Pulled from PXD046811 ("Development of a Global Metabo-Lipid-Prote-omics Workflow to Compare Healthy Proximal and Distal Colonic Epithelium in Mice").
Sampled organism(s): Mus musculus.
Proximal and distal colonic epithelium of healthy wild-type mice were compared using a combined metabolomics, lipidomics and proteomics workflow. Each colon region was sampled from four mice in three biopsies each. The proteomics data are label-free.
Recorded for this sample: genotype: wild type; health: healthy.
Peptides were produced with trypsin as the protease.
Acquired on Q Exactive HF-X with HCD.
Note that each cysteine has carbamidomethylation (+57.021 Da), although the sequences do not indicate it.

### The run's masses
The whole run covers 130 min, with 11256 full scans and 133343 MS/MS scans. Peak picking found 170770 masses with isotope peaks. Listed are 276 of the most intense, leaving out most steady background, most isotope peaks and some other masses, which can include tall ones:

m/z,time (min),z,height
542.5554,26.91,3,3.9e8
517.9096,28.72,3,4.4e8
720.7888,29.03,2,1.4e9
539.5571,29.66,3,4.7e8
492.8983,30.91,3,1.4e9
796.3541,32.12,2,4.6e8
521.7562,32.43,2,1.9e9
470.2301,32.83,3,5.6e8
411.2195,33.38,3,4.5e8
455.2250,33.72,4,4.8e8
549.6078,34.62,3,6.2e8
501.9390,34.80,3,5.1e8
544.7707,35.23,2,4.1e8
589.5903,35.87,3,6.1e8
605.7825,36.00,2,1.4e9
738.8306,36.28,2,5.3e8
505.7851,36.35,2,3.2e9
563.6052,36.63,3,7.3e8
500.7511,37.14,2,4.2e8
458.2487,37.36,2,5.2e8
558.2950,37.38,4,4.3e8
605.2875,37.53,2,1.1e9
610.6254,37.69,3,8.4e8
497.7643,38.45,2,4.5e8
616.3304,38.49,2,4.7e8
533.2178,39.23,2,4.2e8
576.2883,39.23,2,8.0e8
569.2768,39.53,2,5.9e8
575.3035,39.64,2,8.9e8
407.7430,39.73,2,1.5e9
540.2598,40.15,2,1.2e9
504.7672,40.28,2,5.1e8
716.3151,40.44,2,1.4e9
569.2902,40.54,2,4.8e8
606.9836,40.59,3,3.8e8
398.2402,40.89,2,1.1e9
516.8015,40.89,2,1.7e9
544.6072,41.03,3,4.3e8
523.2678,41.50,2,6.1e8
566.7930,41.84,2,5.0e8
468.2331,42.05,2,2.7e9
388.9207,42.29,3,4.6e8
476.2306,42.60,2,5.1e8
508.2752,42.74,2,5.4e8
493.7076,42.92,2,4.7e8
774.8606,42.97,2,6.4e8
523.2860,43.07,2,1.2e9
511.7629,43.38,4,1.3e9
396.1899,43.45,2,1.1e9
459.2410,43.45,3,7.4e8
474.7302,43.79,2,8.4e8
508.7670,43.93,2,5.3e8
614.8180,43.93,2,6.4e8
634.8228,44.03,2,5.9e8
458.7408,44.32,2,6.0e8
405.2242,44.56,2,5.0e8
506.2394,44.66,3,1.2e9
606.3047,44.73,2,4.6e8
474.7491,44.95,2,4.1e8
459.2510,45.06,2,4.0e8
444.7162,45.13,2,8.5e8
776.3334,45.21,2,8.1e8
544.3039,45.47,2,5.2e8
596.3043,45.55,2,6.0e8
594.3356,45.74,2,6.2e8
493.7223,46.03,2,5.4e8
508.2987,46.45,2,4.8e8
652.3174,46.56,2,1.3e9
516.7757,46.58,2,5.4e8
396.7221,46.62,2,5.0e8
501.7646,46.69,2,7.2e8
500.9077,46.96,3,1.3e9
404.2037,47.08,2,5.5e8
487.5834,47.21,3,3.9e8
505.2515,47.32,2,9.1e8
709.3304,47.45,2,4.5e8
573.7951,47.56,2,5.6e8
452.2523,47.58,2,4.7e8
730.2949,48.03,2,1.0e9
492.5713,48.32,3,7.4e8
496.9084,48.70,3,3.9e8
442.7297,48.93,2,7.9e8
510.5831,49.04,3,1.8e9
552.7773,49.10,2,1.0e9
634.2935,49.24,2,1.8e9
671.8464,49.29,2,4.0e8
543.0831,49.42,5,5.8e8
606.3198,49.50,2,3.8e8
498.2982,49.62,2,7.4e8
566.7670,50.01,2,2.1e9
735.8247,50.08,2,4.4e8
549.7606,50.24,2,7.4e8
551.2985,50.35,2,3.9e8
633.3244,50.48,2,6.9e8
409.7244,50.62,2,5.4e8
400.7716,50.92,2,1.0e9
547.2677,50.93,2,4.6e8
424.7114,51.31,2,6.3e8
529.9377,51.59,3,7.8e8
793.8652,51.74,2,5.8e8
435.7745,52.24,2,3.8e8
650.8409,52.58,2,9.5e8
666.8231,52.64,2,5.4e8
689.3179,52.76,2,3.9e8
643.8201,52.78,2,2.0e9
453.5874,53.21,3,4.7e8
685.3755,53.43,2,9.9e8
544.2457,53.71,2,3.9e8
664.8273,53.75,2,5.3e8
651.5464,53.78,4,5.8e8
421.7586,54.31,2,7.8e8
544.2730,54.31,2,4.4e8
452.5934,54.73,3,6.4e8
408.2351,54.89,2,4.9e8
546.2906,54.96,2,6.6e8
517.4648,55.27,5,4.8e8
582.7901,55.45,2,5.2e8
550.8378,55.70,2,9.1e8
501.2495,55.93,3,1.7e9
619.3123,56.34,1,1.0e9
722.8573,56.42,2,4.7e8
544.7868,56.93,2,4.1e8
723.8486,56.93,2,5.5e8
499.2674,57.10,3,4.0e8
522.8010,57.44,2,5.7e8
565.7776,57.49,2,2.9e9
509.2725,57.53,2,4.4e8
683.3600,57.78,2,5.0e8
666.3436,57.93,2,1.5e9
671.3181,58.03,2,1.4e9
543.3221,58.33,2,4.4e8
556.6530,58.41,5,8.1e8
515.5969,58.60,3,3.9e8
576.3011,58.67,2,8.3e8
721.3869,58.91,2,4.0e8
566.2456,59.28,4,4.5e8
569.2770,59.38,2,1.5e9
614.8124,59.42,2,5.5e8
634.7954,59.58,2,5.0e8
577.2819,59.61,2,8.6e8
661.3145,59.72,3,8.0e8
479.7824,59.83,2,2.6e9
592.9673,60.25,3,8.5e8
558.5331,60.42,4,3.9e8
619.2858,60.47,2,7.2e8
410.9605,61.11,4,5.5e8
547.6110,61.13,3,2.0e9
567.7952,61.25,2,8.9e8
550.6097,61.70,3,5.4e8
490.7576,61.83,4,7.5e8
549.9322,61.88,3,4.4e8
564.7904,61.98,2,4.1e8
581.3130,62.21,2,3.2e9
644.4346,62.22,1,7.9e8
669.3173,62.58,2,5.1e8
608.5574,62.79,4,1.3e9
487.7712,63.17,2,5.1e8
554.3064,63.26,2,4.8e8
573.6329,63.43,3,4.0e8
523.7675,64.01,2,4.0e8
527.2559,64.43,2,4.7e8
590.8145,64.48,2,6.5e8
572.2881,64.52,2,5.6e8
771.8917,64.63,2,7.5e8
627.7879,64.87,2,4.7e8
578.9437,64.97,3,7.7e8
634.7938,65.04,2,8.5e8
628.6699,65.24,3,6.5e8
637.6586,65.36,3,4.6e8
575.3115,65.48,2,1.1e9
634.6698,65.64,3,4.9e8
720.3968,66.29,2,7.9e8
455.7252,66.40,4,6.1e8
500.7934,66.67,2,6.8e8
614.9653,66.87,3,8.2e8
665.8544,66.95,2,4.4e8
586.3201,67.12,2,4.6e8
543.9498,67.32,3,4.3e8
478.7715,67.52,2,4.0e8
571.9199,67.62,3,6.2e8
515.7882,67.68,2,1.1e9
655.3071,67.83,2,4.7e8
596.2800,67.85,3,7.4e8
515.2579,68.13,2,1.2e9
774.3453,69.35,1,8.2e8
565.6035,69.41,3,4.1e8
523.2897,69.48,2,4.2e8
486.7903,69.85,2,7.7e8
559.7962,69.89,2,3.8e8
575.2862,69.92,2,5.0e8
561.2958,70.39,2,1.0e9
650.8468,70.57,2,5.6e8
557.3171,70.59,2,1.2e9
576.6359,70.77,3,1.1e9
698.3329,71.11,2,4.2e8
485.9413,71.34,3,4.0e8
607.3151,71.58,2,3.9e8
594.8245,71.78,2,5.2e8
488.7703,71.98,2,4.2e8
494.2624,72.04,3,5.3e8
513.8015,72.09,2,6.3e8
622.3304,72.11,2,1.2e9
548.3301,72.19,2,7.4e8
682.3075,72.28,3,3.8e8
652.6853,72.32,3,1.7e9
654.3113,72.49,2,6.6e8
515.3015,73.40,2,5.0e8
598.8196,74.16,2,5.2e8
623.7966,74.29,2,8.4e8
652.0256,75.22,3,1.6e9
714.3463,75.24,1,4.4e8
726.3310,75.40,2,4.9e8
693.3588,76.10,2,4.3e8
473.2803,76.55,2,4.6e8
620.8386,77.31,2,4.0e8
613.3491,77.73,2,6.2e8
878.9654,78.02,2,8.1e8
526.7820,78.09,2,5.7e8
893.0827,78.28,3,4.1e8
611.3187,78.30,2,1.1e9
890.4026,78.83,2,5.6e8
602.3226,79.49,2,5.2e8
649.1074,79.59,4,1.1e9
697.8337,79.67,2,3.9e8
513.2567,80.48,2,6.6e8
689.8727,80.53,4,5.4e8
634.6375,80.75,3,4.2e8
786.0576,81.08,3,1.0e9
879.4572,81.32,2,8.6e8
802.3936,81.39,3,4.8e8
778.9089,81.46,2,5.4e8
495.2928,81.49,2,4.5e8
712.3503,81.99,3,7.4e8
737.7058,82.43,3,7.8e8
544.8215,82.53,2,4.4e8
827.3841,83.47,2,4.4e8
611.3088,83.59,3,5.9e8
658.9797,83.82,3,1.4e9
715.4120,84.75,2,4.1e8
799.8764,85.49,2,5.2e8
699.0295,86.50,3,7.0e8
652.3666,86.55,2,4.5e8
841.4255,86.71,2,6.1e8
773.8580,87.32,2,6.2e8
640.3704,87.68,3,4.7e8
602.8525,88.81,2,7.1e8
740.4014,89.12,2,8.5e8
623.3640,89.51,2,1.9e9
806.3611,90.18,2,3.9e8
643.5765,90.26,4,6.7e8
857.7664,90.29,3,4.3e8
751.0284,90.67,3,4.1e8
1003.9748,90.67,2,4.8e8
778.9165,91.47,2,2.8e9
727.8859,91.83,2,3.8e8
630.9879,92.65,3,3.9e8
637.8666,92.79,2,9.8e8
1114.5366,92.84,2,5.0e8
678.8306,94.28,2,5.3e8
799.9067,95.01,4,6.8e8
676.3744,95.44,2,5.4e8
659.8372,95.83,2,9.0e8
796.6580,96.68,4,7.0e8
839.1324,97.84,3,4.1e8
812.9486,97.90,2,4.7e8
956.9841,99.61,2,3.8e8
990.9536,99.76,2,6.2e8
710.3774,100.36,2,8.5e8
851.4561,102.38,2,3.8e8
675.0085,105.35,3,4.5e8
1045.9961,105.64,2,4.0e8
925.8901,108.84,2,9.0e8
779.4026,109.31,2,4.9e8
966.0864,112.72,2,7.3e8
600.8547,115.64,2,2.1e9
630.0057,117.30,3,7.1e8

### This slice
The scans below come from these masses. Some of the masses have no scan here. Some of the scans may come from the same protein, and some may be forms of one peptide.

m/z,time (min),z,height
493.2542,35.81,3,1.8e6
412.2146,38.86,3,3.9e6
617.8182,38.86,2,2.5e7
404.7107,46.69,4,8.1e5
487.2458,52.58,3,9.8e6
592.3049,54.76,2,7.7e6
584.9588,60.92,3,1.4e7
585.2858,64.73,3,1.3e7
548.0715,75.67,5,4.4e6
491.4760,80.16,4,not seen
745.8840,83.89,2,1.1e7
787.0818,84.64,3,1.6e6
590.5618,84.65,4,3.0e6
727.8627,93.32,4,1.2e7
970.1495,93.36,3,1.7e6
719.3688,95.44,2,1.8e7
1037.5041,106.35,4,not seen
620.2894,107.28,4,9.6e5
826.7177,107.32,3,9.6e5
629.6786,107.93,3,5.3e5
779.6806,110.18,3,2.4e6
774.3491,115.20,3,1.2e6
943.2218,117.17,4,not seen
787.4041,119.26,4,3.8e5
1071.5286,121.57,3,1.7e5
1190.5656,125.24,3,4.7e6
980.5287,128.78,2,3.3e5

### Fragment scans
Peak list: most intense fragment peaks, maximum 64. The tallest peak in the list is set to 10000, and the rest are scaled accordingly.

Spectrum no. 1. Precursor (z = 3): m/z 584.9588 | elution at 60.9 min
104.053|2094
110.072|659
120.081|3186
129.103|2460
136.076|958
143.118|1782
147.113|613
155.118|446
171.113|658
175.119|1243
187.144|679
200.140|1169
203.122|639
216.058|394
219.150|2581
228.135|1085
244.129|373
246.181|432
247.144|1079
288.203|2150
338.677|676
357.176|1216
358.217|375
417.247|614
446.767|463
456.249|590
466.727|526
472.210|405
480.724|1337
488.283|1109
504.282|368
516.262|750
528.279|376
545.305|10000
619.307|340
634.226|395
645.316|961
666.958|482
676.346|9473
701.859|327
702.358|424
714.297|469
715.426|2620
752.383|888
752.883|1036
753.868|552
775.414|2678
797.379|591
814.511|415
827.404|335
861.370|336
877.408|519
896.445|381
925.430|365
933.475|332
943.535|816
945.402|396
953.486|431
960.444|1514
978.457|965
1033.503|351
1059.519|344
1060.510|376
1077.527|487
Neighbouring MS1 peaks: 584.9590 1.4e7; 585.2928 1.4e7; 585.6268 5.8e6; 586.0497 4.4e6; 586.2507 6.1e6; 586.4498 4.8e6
Proposed peptides: {"VFDKESNGTVMGAELR": "high"}
Assigned peaks:
imm(M): 104.053
imm(F): 120.081
y1: 175.119
a2: 219.150
int DK: 244.129
b2: 247.144
y2: 288.203
y6^2: 338.677
y3: 417.247
b9-H2O^2: 480.724
y4: 488.283
y5-NH3: 528.279
y5: 545.305
b5: 619.307
y6: 676.346
y14^2: 753.868
y7: 775.414
y15^2: 827.404
b8: 877.408
y9: 933.475
b9-H2O: 960.444
b9: 978.457
b10-H2O: 1059.519
b10: 1077.527

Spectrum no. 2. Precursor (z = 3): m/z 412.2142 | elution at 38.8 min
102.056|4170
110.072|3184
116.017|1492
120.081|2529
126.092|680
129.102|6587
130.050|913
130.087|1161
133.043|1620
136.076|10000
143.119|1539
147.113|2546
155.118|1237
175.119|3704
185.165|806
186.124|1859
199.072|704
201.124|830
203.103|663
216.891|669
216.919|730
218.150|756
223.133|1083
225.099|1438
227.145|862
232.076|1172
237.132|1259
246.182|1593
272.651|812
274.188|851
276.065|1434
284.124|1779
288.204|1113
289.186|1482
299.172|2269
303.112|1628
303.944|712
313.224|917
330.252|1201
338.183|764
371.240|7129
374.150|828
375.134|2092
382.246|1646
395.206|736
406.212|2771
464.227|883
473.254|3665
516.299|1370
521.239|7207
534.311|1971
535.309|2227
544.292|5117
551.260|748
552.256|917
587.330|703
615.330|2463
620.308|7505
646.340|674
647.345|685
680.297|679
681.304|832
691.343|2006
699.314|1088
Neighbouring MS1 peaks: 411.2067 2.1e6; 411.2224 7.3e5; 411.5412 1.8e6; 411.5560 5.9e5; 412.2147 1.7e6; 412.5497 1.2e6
Proposed peptides: {"KIACAAVDCVK": "high"}
Assigned peaks:
y1-H2O: 129.102
y1-NH3: 130.087
imm(C(cam)): 133.043
y1: 147.113
b4^2: 237.132
y2: 246.182
b5^2: 272.651
int ACA: 303.112
b3: 313.224
int ACAA: 374.150
int VDC: 375.134
y3: 406.212
b4: 473.254
a5: 516.299
y4: 521.239
b5: 544.292
b6: 615.330
y5: 620.308
y6: 691.343

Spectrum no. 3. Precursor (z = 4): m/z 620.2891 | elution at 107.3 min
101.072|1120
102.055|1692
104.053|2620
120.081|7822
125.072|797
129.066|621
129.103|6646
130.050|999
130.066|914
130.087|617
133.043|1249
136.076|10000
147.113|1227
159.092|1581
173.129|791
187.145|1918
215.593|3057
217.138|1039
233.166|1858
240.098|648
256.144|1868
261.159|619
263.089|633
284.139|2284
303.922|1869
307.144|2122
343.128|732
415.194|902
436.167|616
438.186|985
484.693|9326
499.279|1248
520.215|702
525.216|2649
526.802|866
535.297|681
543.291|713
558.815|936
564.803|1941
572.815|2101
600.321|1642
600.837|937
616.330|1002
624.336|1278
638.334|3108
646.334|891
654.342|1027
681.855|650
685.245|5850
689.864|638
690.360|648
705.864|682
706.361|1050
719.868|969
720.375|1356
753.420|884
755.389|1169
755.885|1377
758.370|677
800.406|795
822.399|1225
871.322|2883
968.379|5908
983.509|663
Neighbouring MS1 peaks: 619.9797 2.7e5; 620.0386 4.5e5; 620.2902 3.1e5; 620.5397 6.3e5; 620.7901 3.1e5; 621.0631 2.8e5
Proposed peptides: {"REEKPLLMMFYAPWCSMCK with an M+1 precursor": "high"}
Assigned peaks:
imm(E): 102.055
imm(M): 104.053
imm(F): 120.081
y1-H2O: 129.103
y1-NH3: 130.087
imm(C(cam)): 133.043
imm(Y): 136.076
y1: 147.113
imm(W): 159.092
int PW-CO: 256.144
int MM: 263.089
int PW: 284.139
y2: 307.144
y5^2: 343.128
b3: 415.194
y6^2: 436.167
y3: 438.186
y7^2: 484.693
b8^2: 499.279
y8^2: 520.215
y4: 525.216
b4: 543.291
b9^2: 564.803
b10^2: 638.334
y5: 685.245
b11^2: 719.868
b11^2 13C: 720.375
b6: 753.420
b12^2: 755.389
b12^2 13C: 755.885
y6: 871.322
y7: 968.379

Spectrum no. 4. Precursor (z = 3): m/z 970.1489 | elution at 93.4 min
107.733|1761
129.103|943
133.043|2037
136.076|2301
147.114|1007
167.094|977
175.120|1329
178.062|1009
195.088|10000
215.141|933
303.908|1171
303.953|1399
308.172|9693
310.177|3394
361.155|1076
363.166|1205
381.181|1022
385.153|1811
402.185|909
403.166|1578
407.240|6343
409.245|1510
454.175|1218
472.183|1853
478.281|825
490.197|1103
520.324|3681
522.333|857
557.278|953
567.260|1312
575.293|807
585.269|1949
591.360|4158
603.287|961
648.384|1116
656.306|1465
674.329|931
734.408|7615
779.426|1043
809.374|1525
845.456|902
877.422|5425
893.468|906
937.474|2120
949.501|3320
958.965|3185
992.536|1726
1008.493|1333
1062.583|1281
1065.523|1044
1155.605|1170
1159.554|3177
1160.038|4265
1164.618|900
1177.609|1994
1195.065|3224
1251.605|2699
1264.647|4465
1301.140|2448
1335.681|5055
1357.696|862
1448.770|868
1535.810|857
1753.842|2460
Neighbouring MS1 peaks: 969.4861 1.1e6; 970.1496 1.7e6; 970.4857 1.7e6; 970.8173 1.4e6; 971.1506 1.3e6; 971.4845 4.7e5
Proposed peptides: {"GHIVLAGMNVYPSEFENIKEEYNVR": "high"}
Assigned peaks:
imm(Y): 136.076
a2: 167.094
y1: 175.120
b2: 195.088
b3: 308.172
b4: 407.240
b5: 520.324
b6: 591.360
b7: 648.384
b8: 779.426
y6: 809.374
y14^2: 877.422
b9: 893.468
y7: 937.474
y15^2: 958.965
b10: 992.536
y16^2: 1008.493
y17^2: 1065.523
b11: 1155.605
y19^2: 1159.554
y9: 1164.618
y20^2: 1195.065
y21^2: 1251.605
y22^2: 1301.140
y23^2: 1357.696
y14: 1753.842

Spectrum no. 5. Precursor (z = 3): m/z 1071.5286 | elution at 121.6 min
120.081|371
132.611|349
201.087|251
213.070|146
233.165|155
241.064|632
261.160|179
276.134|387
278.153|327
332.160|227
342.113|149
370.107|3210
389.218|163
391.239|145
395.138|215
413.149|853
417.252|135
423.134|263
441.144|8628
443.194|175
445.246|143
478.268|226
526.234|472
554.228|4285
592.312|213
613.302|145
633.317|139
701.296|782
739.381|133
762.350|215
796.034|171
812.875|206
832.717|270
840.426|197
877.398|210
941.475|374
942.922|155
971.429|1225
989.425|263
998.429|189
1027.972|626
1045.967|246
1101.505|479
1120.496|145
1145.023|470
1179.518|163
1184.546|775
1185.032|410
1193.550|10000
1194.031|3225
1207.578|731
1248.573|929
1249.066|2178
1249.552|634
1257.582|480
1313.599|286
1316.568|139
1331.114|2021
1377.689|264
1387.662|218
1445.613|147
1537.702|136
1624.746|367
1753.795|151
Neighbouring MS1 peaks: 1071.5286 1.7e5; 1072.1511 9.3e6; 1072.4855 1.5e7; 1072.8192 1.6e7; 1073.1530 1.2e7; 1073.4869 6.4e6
Proposed peptides: {"CPEAIFQPSFLGIESRGIHETTFNSIMK with an M+3 precursor": "low", "CPEAIFQ[+0.9840]PSFLGIESRGIHETTFNSIMK with an M+2 precursor": "very low"}
Either deamidation, or the instrument picked a heavier isotope.
Assigned peaks (top candidate):
imm(F): 120.081
y2: 278.153
y3: 391.239
y4: 478.268
y5: 592.312
y6: 739.381
y7: 840.426
y8: 941.475
y10: 1207.578
y12: 1377.689

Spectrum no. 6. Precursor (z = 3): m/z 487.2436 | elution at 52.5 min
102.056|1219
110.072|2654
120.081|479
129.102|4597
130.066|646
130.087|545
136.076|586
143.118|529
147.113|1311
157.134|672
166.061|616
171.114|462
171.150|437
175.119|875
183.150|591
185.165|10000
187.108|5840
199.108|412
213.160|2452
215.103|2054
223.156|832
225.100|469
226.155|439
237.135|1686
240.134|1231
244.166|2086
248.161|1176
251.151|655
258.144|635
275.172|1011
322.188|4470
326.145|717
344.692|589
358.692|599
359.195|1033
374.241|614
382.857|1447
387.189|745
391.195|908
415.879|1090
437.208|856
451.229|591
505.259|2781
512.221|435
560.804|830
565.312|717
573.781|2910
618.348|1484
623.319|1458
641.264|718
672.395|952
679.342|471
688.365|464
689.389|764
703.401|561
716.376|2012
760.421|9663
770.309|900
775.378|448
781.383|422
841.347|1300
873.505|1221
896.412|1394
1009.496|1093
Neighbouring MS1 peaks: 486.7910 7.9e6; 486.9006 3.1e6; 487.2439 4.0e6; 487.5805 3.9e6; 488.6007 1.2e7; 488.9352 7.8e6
Proposed peptides: {"DVVHIDSEKDFR": "high"}
Assigned peaks:
imm(E): 102.056
imm(H): 110.072
imm(F): 120.081
y1: 175.119
a2: 187.108
b2: 215.103
y2: 322.188
y9^3: 382.857
y6^2: 391.195
y10^3: 415.879
b4: 451.229
y8^2: 505.259
y4: 565.312
y9^2: 573.781
y10^2: 623.319
b6: 679.342
y6: 781.383
y7: 896.412
y8: 1009.496

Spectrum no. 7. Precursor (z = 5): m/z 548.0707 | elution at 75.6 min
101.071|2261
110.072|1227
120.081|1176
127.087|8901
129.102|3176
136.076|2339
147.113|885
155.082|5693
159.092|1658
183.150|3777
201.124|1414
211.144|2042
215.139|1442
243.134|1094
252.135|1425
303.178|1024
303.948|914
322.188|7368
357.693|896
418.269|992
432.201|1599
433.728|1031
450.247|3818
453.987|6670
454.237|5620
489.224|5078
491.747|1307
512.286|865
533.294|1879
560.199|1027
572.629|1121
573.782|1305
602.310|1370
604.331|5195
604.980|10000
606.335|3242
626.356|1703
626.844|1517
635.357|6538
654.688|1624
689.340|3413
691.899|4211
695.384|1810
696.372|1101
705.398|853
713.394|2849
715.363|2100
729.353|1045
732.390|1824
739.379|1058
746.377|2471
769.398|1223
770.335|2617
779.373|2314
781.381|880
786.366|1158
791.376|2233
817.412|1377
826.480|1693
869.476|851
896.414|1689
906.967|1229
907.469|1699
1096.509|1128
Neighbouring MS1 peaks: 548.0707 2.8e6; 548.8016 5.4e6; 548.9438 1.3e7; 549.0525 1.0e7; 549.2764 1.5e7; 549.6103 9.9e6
Relative to scan 6, this peptide measures about 1276.61 Da heavier. Shared peaks include that scan's y2, y6, y7 and y9^2.
Proposed peptides: {"GPPLWEEDPGAKDVVHIDSEKDFR": "fairly high"}
Assigned peaks:
imm(H): 110.072
imm(F): 120.081
a2: 127.087
b2: 155.082
imm(W): 159.092
b3: 252.135
y2: 322.188
int WEED: 560.199
y15^3: 572.629
y9^2: 573.782
y16^3: 604.980
y19^3: 729.353
int PLWEED: 770.335
y6: 781.381
y20^3: 791.376
y7: 896.414
y16^2: 906.967
y16^2 13C: 907.469
Probable co-eluting peptide: QRLDISIQSLGPCR [z=3] - y3 432.201, y4 489.224, y5 602.310, y6 689.340, b6 713.394, b7 826.480

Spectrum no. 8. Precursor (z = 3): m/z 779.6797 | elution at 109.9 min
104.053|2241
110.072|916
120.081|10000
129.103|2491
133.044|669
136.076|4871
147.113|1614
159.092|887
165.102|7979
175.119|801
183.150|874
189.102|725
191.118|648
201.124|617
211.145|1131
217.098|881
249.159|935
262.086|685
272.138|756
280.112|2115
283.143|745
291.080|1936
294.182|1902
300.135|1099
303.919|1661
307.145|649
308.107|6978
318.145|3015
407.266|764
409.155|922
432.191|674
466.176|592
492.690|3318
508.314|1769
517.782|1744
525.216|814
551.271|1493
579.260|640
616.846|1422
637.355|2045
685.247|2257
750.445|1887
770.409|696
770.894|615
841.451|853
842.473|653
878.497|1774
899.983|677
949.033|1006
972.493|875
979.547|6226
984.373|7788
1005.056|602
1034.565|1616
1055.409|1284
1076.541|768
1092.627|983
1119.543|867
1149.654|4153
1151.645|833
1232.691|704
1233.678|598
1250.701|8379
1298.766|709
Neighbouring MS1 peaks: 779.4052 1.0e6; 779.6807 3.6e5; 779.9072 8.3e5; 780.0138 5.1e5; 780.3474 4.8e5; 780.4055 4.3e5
Proposed peptides: {"EEKPLLMMFYAPW[+15.9949]CSMCK": "low", "EEKPLLMMFYAPWCSM[+15.9949]CK": "very low", "EEKPLLMMFYAP[+15.9949]WCSMCK": "very low"}
These differ only in where the modification sits.
Assigned peaks (top candidate):
imm(M): 104.053
imm(F): 120.081
y1-H2O: 129.103
imm(C(cam)): 133.044
imm(Y): 136.076
y1: 147.113
imm(W): 159.092
y2: 307.145
y7^2: 492.690
y4: 525.216
b9-H2O^2: 551.271
y5: 685.247
b7: 841.451
b8: 972.493
y7: 984.373
y8: 1055.409
Probable co-eluting peptide: FCTGLTQIETLFK [z=2] - y2 294.182, b2 308.107, y3 407.266, b3 409.155, b4 466.176, y4 508.314, b5 579.260, y5 637.355, y7 878.497, y8 979.547, y9 1092.627, y10 1149.654, y11 1250.701

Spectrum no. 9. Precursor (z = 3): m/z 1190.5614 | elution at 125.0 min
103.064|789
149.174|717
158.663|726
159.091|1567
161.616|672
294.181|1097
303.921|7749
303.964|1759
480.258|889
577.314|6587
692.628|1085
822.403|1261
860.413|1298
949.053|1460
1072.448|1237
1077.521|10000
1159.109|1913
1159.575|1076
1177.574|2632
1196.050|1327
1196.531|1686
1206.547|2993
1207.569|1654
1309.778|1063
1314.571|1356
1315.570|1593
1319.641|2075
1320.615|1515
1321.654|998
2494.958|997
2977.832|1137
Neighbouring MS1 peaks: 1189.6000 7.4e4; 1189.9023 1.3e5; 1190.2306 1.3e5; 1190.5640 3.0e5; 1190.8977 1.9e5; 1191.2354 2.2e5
Proposed peptides: none found

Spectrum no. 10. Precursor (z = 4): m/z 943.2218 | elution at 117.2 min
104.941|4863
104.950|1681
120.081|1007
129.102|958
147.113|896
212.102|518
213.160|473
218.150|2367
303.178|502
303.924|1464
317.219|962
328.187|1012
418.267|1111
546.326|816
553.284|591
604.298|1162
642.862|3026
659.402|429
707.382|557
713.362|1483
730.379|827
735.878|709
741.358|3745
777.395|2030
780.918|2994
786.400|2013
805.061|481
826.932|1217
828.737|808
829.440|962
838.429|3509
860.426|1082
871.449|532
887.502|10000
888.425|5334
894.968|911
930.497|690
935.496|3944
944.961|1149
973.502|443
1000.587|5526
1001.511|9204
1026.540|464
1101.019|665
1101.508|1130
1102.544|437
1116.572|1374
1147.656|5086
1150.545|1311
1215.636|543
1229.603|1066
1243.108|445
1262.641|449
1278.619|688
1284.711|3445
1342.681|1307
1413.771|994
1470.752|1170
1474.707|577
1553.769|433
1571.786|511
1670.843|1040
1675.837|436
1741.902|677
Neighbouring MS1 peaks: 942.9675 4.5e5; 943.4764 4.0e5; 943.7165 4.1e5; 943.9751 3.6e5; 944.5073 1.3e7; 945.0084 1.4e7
Proposed peptides: {"KMKPEFESAAEVLHGDAESSGVLAAVDATVNEALAGR": "fairly high"}
Assigned peaks:
imm(F): 120.081
y3: 303.178
y7-NH3: 713.362
y7: 730.379
b23^3: 805.061
b24^3: 828.737
y8: 829.440
y9: 930.497
b21^2: 1101.019
b10-NH3: 1102.544
y11: 1116.572
b22^2: 1150.545
y12: 1215.636

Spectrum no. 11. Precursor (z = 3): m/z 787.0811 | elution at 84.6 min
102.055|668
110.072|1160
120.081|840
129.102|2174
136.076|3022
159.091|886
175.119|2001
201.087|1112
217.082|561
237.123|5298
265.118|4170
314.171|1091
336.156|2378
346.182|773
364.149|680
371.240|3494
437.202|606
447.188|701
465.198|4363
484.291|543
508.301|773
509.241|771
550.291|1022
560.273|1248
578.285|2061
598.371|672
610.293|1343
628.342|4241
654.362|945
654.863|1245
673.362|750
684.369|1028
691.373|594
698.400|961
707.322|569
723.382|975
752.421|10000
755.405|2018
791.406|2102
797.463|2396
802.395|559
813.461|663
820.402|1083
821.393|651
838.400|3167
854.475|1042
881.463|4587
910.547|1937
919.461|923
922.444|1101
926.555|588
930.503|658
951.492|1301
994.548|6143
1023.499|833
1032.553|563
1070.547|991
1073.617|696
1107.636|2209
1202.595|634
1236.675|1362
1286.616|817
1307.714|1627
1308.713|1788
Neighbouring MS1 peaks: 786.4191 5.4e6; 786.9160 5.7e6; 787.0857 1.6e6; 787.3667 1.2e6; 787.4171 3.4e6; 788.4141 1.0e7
Proposed peptides: {"TRNNVLVLYSESEVAAESHLK": "fairly high"}
Assigned peaks:
imm(E): 102.055
imm(H): 110.072
y1-H2O: 129.102
imm(Y): 136.076
y4: 484.291
y6: 684.369
b6: 698.400
y7: 755.405
b7: 797.463
y8: 854.475
b8: 910.547
y10: 1070.547
b9: 1073.617
y12: 1286.616

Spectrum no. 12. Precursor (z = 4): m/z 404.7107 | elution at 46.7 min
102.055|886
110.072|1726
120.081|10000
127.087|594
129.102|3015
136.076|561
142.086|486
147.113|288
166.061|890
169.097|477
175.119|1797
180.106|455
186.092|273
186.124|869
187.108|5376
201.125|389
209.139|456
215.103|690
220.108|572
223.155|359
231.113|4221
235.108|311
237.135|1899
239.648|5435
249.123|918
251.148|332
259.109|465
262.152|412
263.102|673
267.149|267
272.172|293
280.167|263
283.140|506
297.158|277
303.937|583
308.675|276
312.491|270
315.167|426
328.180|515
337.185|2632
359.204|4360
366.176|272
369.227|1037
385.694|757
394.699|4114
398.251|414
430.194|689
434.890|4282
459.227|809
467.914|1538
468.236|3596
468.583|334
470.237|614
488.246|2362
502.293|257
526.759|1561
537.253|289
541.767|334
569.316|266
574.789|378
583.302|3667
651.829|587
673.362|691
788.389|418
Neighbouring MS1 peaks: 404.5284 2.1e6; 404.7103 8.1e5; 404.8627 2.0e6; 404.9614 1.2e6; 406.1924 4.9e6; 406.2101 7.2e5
Relative to scan 6, the neutral mass is about 156.10 Da heavier. Shared peaks include scan 6's b2 and y1. Shifted by that mass, divided by the ion's charge: scan 6's y8^2 to 583.302 (y9^2 here), y9^2 to 651.829 (y10^2 here), y9^3 to 434.890 (y10^3 here), y10^3 to 467.914 (y11^3 here).
Proposed peptides: {"DVVHIDSEKDFRR": "high"}
Assigned peaks:
imm(E): 102.055
imm(H): 110.072
imm(F): 120.081
y1: 175.119
a2: 187.108
int VH-CO: 209.139
b2: 215.103
int HI-CO: 223.155
int DF-CO: 235.108
int VH: 237.135
y3^2: 239.648
int HI: 251.148
int DF: 263.102
y4^2: 297.158
int HID: 366.176
y10^3: 434.890
y11^3: 467.914
y8^2: 526.759
y9-NH3^2: 574.789
y9^2: 583.302
y10^2: 651.829

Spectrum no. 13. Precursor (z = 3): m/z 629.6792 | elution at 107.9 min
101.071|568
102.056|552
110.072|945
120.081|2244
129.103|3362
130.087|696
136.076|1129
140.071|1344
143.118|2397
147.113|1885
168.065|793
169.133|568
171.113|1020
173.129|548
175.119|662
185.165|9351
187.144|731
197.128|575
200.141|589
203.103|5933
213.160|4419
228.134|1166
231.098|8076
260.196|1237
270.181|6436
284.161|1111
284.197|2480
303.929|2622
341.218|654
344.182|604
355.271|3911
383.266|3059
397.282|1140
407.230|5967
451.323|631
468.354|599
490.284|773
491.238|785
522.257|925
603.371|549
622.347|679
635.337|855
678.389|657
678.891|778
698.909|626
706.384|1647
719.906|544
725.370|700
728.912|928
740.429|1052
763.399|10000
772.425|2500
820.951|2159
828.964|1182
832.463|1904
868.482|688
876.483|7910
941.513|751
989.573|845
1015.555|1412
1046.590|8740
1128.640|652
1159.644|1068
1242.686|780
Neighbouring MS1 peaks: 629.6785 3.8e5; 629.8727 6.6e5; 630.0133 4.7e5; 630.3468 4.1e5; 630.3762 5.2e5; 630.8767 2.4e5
Proposed peptides: {"TEISTLNLFQHLTELK": "high"}
Assigned peaks:
imm(Q): 101.071
imm(E): 102.056
imm(H): 110.072
imm(F): 120.081
y1-H2O: 129.103
y1-NH3: 130.087
y1: 147.113
a2: 203.103
b2: 231.098
y2: 260.196
int LNL: 341.218
b3: 344.182
y4: 490.284
y5: 603.371
y11^2: 678.389
y11^2 13C: 678.891
y12-H2O^2: 719.906
y12^2: 728.912
y6: 740.429
y13^2: 772.425
y14^2: 828.964
y7: 868.482
y8: 1015.555
y9: 1128.640
y10: 1242.686

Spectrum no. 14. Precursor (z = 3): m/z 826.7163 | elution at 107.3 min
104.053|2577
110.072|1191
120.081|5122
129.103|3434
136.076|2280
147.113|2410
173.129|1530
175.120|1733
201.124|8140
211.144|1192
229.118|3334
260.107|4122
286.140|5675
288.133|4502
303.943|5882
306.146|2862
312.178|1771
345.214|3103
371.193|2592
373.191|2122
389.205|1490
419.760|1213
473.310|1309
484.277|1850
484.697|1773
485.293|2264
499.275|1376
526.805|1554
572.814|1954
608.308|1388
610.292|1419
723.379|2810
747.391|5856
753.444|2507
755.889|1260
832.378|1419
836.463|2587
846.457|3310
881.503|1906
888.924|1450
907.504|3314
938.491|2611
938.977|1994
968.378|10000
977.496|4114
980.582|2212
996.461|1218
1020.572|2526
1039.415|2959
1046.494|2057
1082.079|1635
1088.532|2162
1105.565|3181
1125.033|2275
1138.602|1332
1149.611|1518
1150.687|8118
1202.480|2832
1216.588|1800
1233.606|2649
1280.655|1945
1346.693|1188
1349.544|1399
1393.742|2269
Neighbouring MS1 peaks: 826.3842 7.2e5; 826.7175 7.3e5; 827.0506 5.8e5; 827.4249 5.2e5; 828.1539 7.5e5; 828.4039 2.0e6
Proposed peptides: {"REEKPLLMMFYAPWCSMCK with an M+1 precursor": "medium"}
Assigned peaks:
imm(M): 104.053
imm(F): 120.081
y1-H2O: 129.103
imm(Y): 136.076
y1: 147.113
y7^2: 484.697
b8^2: 499.275
y7: 968.378
y8: 1039.415
y9: 1202.480
y10: 1349.544

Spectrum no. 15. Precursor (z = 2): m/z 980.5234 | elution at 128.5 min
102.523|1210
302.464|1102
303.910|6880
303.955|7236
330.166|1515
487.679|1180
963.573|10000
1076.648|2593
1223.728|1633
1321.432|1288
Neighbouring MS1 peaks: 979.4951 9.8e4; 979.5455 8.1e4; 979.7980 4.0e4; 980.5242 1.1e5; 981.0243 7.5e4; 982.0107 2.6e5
Proposed peptides: {"TLDFEMFLPILQHISR": "fairly high"}
Assigned peaks:
b3: 330.166
y8: 963.573
y9: 1076.648
y10: 1223.728

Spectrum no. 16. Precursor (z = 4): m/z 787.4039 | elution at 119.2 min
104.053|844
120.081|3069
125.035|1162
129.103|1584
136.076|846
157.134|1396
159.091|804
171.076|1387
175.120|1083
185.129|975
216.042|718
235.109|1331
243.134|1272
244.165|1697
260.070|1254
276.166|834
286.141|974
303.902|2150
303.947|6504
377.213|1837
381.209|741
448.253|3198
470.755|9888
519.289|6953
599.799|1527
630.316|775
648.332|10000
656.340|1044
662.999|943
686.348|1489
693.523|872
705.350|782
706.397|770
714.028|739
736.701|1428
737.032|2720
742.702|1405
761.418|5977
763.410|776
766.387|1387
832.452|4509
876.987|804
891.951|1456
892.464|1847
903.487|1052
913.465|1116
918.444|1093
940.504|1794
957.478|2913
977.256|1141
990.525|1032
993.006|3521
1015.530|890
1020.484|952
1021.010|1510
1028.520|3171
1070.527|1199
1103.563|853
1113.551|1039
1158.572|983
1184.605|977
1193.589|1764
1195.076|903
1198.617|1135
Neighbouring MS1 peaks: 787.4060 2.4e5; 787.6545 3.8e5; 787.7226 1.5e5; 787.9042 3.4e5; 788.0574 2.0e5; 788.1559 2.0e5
Proposed peptides: {"GLDIKQEELGDLVDKEMAATSAAIEAATTR": "high"}
Assigned peaks:
imm(M): 104.053
int AI-CO: 157.134
y1: 175.120
int AI: 185.129
int EL: 243.134
y2: 276.166
b3: 286.141
y3: 377.213
y7^2: 381.209
y4: 448.253
y5: 519.289
b11^2: 599.799
y6-H2O: 630.316
y6: 648.332
b12^2: 656.340
y7: 761.418
y8: 832.452
b16^2: 891.951
y9: 903.487
b8: 913.465
y18^2: 918.444
b17^2: 957.478
y10: 990.525
b18^2: 993.006
b19^2: 1028.520
b20-NH3^2: 1070.527
b21-H2O^2: 1113.551
b23-H2O^2: 1184.605
b23^2: 1193.589
b11: 1198.617

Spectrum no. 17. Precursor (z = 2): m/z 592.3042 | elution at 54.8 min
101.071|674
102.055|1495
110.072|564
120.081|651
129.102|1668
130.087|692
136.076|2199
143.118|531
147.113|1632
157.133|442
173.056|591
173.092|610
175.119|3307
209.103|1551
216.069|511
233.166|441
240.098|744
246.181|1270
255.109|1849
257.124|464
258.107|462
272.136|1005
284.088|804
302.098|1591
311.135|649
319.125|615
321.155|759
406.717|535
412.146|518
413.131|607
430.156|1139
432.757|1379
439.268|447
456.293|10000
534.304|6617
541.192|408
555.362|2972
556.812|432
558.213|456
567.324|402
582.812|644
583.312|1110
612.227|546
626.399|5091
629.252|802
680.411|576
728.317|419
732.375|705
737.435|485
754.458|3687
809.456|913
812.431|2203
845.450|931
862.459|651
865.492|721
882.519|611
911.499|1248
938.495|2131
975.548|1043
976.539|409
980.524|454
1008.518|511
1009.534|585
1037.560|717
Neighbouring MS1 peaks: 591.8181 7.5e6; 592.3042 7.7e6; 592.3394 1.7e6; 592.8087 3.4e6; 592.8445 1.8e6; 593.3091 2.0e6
Proposed peptides: {"N[+0.9840]GEQQAVPALR": "high"}
Assigned peaks:
imm(Q): 101.071
imm(E): 102.055
b2: 173.056
y1: 175.119
int EQ-H2O: 240.098
int QQ: 257.124
int EQ: 258.107
b3-H2O: 284.088
b3: 302.098
b4-H2O: 412.146
b4-NH3: 413.131
b4: 430.156
y4-NH3: 439.268
y4: 456.293
b5-NH3: 541.192
y5: 555.362
b5: 558.213
b6-NH3: 612.227
y6: 626.399
b6: 629.252
b7: 728.317
y7-NH3: 737.435
y7: 754.458
y8-NH3: 865.492
y8: 882.519

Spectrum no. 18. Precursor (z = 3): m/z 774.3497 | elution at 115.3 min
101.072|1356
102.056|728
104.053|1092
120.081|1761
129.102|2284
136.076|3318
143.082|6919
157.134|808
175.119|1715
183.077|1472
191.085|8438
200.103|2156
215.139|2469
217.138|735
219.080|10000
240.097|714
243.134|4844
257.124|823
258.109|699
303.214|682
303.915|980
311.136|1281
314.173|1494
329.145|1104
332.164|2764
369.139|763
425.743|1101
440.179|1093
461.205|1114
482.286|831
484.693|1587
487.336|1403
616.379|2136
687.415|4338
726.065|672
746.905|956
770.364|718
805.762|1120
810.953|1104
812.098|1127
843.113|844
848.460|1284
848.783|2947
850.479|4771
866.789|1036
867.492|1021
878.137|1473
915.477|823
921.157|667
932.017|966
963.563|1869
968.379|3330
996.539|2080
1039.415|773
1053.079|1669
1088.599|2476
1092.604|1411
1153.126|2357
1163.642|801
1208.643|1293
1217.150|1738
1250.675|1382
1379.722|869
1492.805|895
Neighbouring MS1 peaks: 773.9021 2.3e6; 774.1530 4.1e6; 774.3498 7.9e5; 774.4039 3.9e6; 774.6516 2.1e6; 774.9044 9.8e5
Proposed peptides: {"EEKPLLMMFYAPWCSMCK": "low"}
Assigned peaks:
a1: 102.056
imm(M): 104.053
imm(F): 120.081
y1-H2O: 129.102
imm(Y): 136.076
y7^2: 484.693
y7: 968.379
y8: 1039.415
Probable co-eluting peptide: SMLEAQQEALEELKLESAELYAEAIKR [z=4] - y1 175.119, b2 219.080, y2 303.214, b3 332.164, b4 461.205, y4 487.336, y5 616.379, y6 687.415, y7 850.479, y8 963.563, y9 1092.604, y10 1163.642, y11 1250.675, y12 1379.722, y13 1492.805

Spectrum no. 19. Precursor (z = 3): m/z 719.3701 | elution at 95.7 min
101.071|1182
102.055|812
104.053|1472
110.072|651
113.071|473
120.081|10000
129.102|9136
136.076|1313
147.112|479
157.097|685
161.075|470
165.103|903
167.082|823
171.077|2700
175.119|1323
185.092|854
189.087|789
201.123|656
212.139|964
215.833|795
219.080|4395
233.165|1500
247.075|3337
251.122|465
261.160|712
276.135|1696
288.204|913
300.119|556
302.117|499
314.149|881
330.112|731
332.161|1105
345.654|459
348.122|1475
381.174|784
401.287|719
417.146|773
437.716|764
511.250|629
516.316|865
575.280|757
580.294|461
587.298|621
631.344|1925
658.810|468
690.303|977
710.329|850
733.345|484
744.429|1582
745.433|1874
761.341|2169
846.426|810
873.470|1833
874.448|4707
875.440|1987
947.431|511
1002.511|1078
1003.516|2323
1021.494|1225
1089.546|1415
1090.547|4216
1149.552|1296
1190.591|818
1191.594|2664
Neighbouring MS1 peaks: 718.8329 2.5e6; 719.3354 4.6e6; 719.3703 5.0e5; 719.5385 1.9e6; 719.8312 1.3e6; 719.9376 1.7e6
Proposed peptides: {"FRCPEAIFQPSFLGIESR with an M+2 precursor": "medium"}
Assigned peaks:
imm(Q): 101.071
imm(E): 102.055
imm(F): 120.081
y1: 175.119
int PSF-H2O: 314.149
int PSF: 332.161
b5^2: 345.654
b6^2: 381.174
b7^2: 437.716
b8^2: 511.250
b9^2: 575.280
b11-NH3^2: 658.810
b5: 690.303
a6: 733.345
b6: 761.341
b8: 1021.494
b9: 1149.552

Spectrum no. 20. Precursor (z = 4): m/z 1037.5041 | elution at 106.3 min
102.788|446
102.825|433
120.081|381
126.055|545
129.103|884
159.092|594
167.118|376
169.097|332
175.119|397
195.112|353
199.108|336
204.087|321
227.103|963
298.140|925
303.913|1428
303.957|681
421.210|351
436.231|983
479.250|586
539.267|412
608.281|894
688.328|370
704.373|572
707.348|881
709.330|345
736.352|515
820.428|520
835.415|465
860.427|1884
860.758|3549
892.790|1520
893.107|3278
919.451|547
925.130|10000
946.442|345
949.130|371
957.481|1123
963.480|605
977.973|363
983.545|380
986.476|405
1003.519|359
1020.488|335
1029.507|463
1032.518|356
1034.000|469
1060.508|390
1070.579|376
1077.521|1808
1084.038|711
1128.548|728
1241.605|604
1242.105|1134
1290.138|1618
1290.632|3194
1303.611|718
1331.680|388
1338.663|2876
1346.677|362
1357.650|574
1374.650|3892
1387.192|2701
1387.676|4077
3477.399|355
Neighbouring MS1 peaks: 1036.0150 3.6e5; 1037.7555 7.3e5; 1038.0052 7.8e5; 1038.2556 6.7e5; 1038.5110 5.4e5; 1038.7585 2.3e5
Proposed peptides: {"KFIEWMQNPEAPPPPEPTWEEQQTSVLHLVGDNFR": "high"}
Assigned peaks:
imm(F): 120.081
imm(W): 159.092
int PP-CO: 167.118
int AP: 169.097
y1: 175.119
int PP: 195.112
int PT: 199.108
int PE: 227.103
int PEA: 298.140
int PPPE: 421.210
y3: 436.231
y8^2: 479.250
b8^2: 539.267
y5: 608.281
b5: 704.373
y6: 707.348
b12^2: 736.352
y7: 820.428
b6: 835.415
y22^3: 860.427
y22^3 13C: 860.758
y23^3: 892.790
y24^3: 925.130
b16^2: 946.442
y8: 957.481
b7: 963.480
b17-NH3^2: 986.476
y17-H2O^2: 1020.488
y17^2: 1029.507
b8-NH3: 1060.508
y9: 1070.579
b8: 1077.521
y19^2: 1128.548
y21^2: 1241.605
y21^2 13C: 1242.105
y22^2: 1290.138
y22^2 13C: 1290.632
b10: 1303.611
y23^2: 1338.663
b11-NH3: 1357.650
b11: 1374.650
y24^2: 1387.192

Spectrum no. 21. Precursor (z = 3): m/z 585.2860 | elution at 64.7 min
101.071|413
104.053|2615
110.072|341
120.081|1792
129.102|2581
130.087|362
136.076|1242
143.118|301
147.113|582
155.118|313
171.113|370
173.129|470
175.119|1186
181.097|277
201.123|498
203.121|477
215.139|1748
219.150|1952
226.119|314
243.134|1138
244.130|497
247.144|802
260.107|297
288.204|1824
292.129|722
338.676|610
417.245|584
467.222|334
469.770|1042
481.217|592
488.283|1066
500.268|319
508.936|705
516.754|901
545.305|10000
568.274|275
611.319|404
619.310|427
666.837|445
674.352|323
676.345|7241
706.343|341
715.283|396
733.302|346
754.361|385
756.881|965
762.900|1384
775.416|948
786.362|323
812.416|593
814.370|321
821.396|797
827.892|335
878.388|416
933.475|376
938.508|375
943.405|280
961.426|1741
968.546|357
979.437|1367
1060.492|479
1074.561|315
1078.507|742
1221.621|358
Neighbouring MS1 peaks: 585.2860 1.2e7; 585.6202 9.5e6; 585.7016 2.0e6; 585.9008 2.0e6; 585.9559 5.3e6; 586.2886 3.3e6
Against scan 1, the neutral mass is about 0.98 Da heavier. Recurring here: that scan's y2, y3, y4, y5, y6, y6^2, y7 and y9. Shifted by that mass, divided by the ion's charge: that scan's b8 to 878.388, b9 to 979.437, b10 to 1078.507, y14^2 to 754.361, y15^2 to 827.892.
Proposed peptides: {"VFDKESN[+0.9840]GTVMGAELR": "high"}
Assigned peaks:
imm(M): 104.053
imm(F): 120.081
int TV-CO: 173.129
y1: 175.119
int TV: 201.123
int EL-CO: 215.139
a2: 219.150
int EL: 243.134
int DK: 244.130
b2: 247.144
int MGA: 260.107
y2: 288.204
y6^2: 338.676
y3: 417.245
b9-H2O^2: 481.217
y4: 488.283
y5: 545.305
y11^2: 568.274
b5: 619.310
y6: 676.345
b6: 706.343
y14^2: 754.361
y7: 775.416
y15^2: 827.892
b8: 878.388
y9: 933.475
b9-H2O: 961.426
b9: 979.437
b10-H2O: 1060.492
b10: 1078.507

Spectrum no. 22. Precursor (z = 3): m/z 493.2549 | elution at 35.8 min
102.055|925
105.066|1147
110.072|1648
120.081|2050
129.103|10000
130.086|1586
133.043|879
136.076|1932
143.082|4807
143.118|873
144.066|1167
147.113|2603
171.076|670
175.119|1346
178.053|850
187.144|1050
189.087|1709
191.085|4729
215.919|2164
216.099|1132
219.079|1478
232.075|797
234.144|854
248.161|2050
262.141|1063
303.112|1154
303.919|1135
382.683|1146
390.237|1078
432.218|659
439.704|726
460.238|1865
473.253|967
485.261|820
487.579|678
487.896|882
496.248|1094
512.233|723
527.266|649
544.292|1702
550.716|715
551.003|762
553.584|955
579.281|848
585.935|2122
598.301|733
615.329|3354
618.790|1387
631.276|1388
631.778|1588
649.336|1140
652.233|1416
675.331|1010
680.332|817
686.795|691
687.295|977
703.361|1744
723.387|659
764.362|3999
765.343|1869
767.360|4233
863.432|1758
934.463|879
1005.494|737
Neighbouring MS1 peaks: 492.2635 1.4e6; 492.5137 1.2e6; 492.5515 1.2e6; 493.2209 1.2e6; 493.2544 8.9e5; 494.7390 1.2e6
Compared with scan 2, the neutral mass is about 243.12 Da heavier. The peaks in common include that scan's b4, b5, b6 and y1. Moved by the same mass: scan 2's y3 to 649.336 (y5 here), y4 to 764.362 (y6 here), y5 to 863.432 (y7 here), y6 to 934.463 (y8 here).
Proposed peptides: {"KIACAAVDCVKDK": "high"}
Assigned peaks:
y1-H2O: 129.103
y1-NH3: 130.086
imm(C(cam)): 133.043
y1: 147.113
y2: 262.141
int ACA: 303.112
y6^2: 382.683
y3: 390.237
y7^2: 432.218
b4: 473.253
precursor-NH3^3: 487.579
b5-NH3: 527.266
b5: 544.292
b6-NH3: 598.301
b6: 615.329
y11^2: 618.790
y5: 649.336
y12^2: 675.331
y6: 764.362
y7: 863.432
y8: 934.463
y9: 1005.494

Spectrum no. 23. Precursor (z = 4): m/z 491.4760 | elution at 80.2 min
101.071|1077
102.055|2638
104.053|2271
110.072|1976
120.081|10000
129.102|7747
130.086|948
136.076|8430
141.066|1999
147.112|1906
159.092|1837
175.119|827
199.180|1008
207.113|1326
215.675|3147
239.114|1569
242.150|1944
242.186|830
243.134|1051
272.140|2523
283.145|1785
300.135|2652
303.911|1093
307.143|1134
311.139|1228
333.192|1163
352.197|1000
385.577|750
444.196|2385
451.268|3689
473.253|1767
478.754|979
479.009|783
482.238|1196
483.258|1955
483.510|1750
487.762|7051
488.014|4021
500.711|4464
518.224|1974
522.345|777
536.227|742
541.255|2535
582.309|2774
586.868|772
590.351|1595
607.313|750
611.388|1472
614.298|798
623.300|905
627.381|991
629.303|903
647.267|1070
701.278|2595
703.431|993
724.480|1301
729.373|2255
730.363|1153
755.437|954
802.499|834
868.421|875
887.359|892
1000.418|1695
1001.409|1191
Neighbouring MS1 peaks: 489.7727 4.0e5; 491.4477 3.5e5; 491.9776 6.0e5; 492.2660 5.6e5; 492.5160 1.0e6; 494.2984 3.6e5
Proposed peptides: {"HTLVMFYAP[+15.9949]WCPHCK": "medium", "HTLVMFYAPW[+15.9949]CPHCK": "very low"}
These differ only in where the modification sits.
Assigned peaks (top candidate):
imm(M): 104.053
imm(H): 110.072
imm(F): 120.081
y1-H2O: 129.102
y1-NH3: 130.086
imm(Y): 136.076
y1: 147.112
imm(W): 159.092
b2: 239.114
int P[+15.9949]W-CO: 272.140
int FY-CO: 283.145
int P[+15.9949]W: 300.135
y2: 307.143
int FY: 311.139
b3: 352.197
y3: 444.196
b4: 451.268
b8^2: 482.238
y7^2: 500.711
y8^2: 536.227
y4: 541.255
b5: 582.309
y5: 701.278
b6: 729.373
y6: 887.359
y7: 1000.418

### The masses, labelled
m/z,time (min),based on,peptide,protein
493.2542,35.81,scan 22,KIACAAVDCVKDK,Pdia5
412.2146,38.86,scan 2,KIACAAVDCVK,Pdia5
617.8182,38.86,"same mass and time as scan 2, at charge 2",KIACAAVDCVK,Pdia5
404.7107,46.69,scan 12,DVVHIDSEKDFRR,Pdia5
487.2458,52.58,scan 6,DVVHIDSEKDFR,Pdia5
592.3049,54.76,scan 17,N[+0.9840]GEQQAVPALR,Pdia5
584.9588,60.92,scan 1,VFDKESNGTVMGAELR,Myl4
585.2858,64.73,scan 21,VFDKESN[+0.9840]GTVMGAELR,Myl4
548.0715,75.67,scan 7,GPPLWEEDPGAKDVVHIDSEKDFR,Pdia5
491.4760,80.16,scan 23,HTLVMFYAP[+15.9949]WCPHCK (site uncertain),Pdia5
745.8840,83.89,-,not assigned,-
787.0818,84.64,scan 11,TRNNVLVLYSESEVAAESHLK,Pdia5
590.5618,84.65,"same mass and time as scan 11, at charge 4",TRNNVLVLYSESEVAAESHLK,Pdia5
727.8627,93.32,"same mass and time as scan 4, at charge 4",GHIVLAGMNVYPSEFENIKEEYNVR,Pdia5
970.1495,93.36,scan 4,GHIVLAGMNVYPSEFENIKEEYNVR,Pdia5
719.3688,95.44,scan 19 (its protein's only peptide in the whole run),FRCPEAIFQPSFLGIESR with an M+2 precursor (uncertain),"Actbl2, if the peptide is right (rests on one peptide)"
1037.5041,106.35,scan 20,KFIEWMQNPEAPPPPEPTWEEQQTSVLHLVGDNFR,Pdia5
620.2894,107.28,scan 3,REEKPLLMMFYAPWCSMCK with an M+1 precursor,Pdia5
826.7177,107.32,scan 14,REEKPLLMMFYAPWCSMCK with an M+1 precursor (uncertain),"Pdia5, if the peptide is right"
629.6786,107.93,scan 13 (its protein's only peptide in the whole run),TEISTLNLFQHLTELK,Nbeal1 (rests on one peptide)
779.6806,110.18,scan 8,EEKPLLMMFYAPW[+15.9949]CSMCK (site uncertain),Pdia5
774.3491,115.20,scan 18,EEKPLLMMFYAPWCSMCK (uncertain),"Pdia5, if the peptide is right"
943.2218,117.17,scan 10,KMKPEFESAAEVLHGDAESSGVLAAVDATVNEALAGR,Pdia5
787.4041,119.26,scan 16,GLDIKQEELGDLVDKEMAATSAAIEAATTR,Hip1
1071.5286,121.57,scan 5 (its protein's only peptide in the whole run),CPEAIFQPSFLGIESRGIHETTFNSIMK with an M+3 precursor (uncertain),Actbl2 (rests on one peptide)
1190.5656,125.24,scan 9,not assigned,-
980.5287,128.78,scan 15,TLDFEMFLPILQHISR,Myl4

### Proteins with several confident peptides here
- Scans 1, 15 and 21: 2 peptides of Myosin light chain 4 (Myl4, P09541). These scans cover residues 106-121 and 137-152 of its 193 residues.
- Scans 2, 3, 4, 6, 7, 8, 10, 11, 12, 17, 20, 22 and 23: 13 peptides of Protein disulfide-isomerase A5 (Pdia5, Q921X9). These scans cover residues 43-63, 138-162, 166-184, 199-223, 308-344, 358-368, 372-406, 414-428 and 446-458 of its 517 residues. Scans 14 and 18 may belong here too.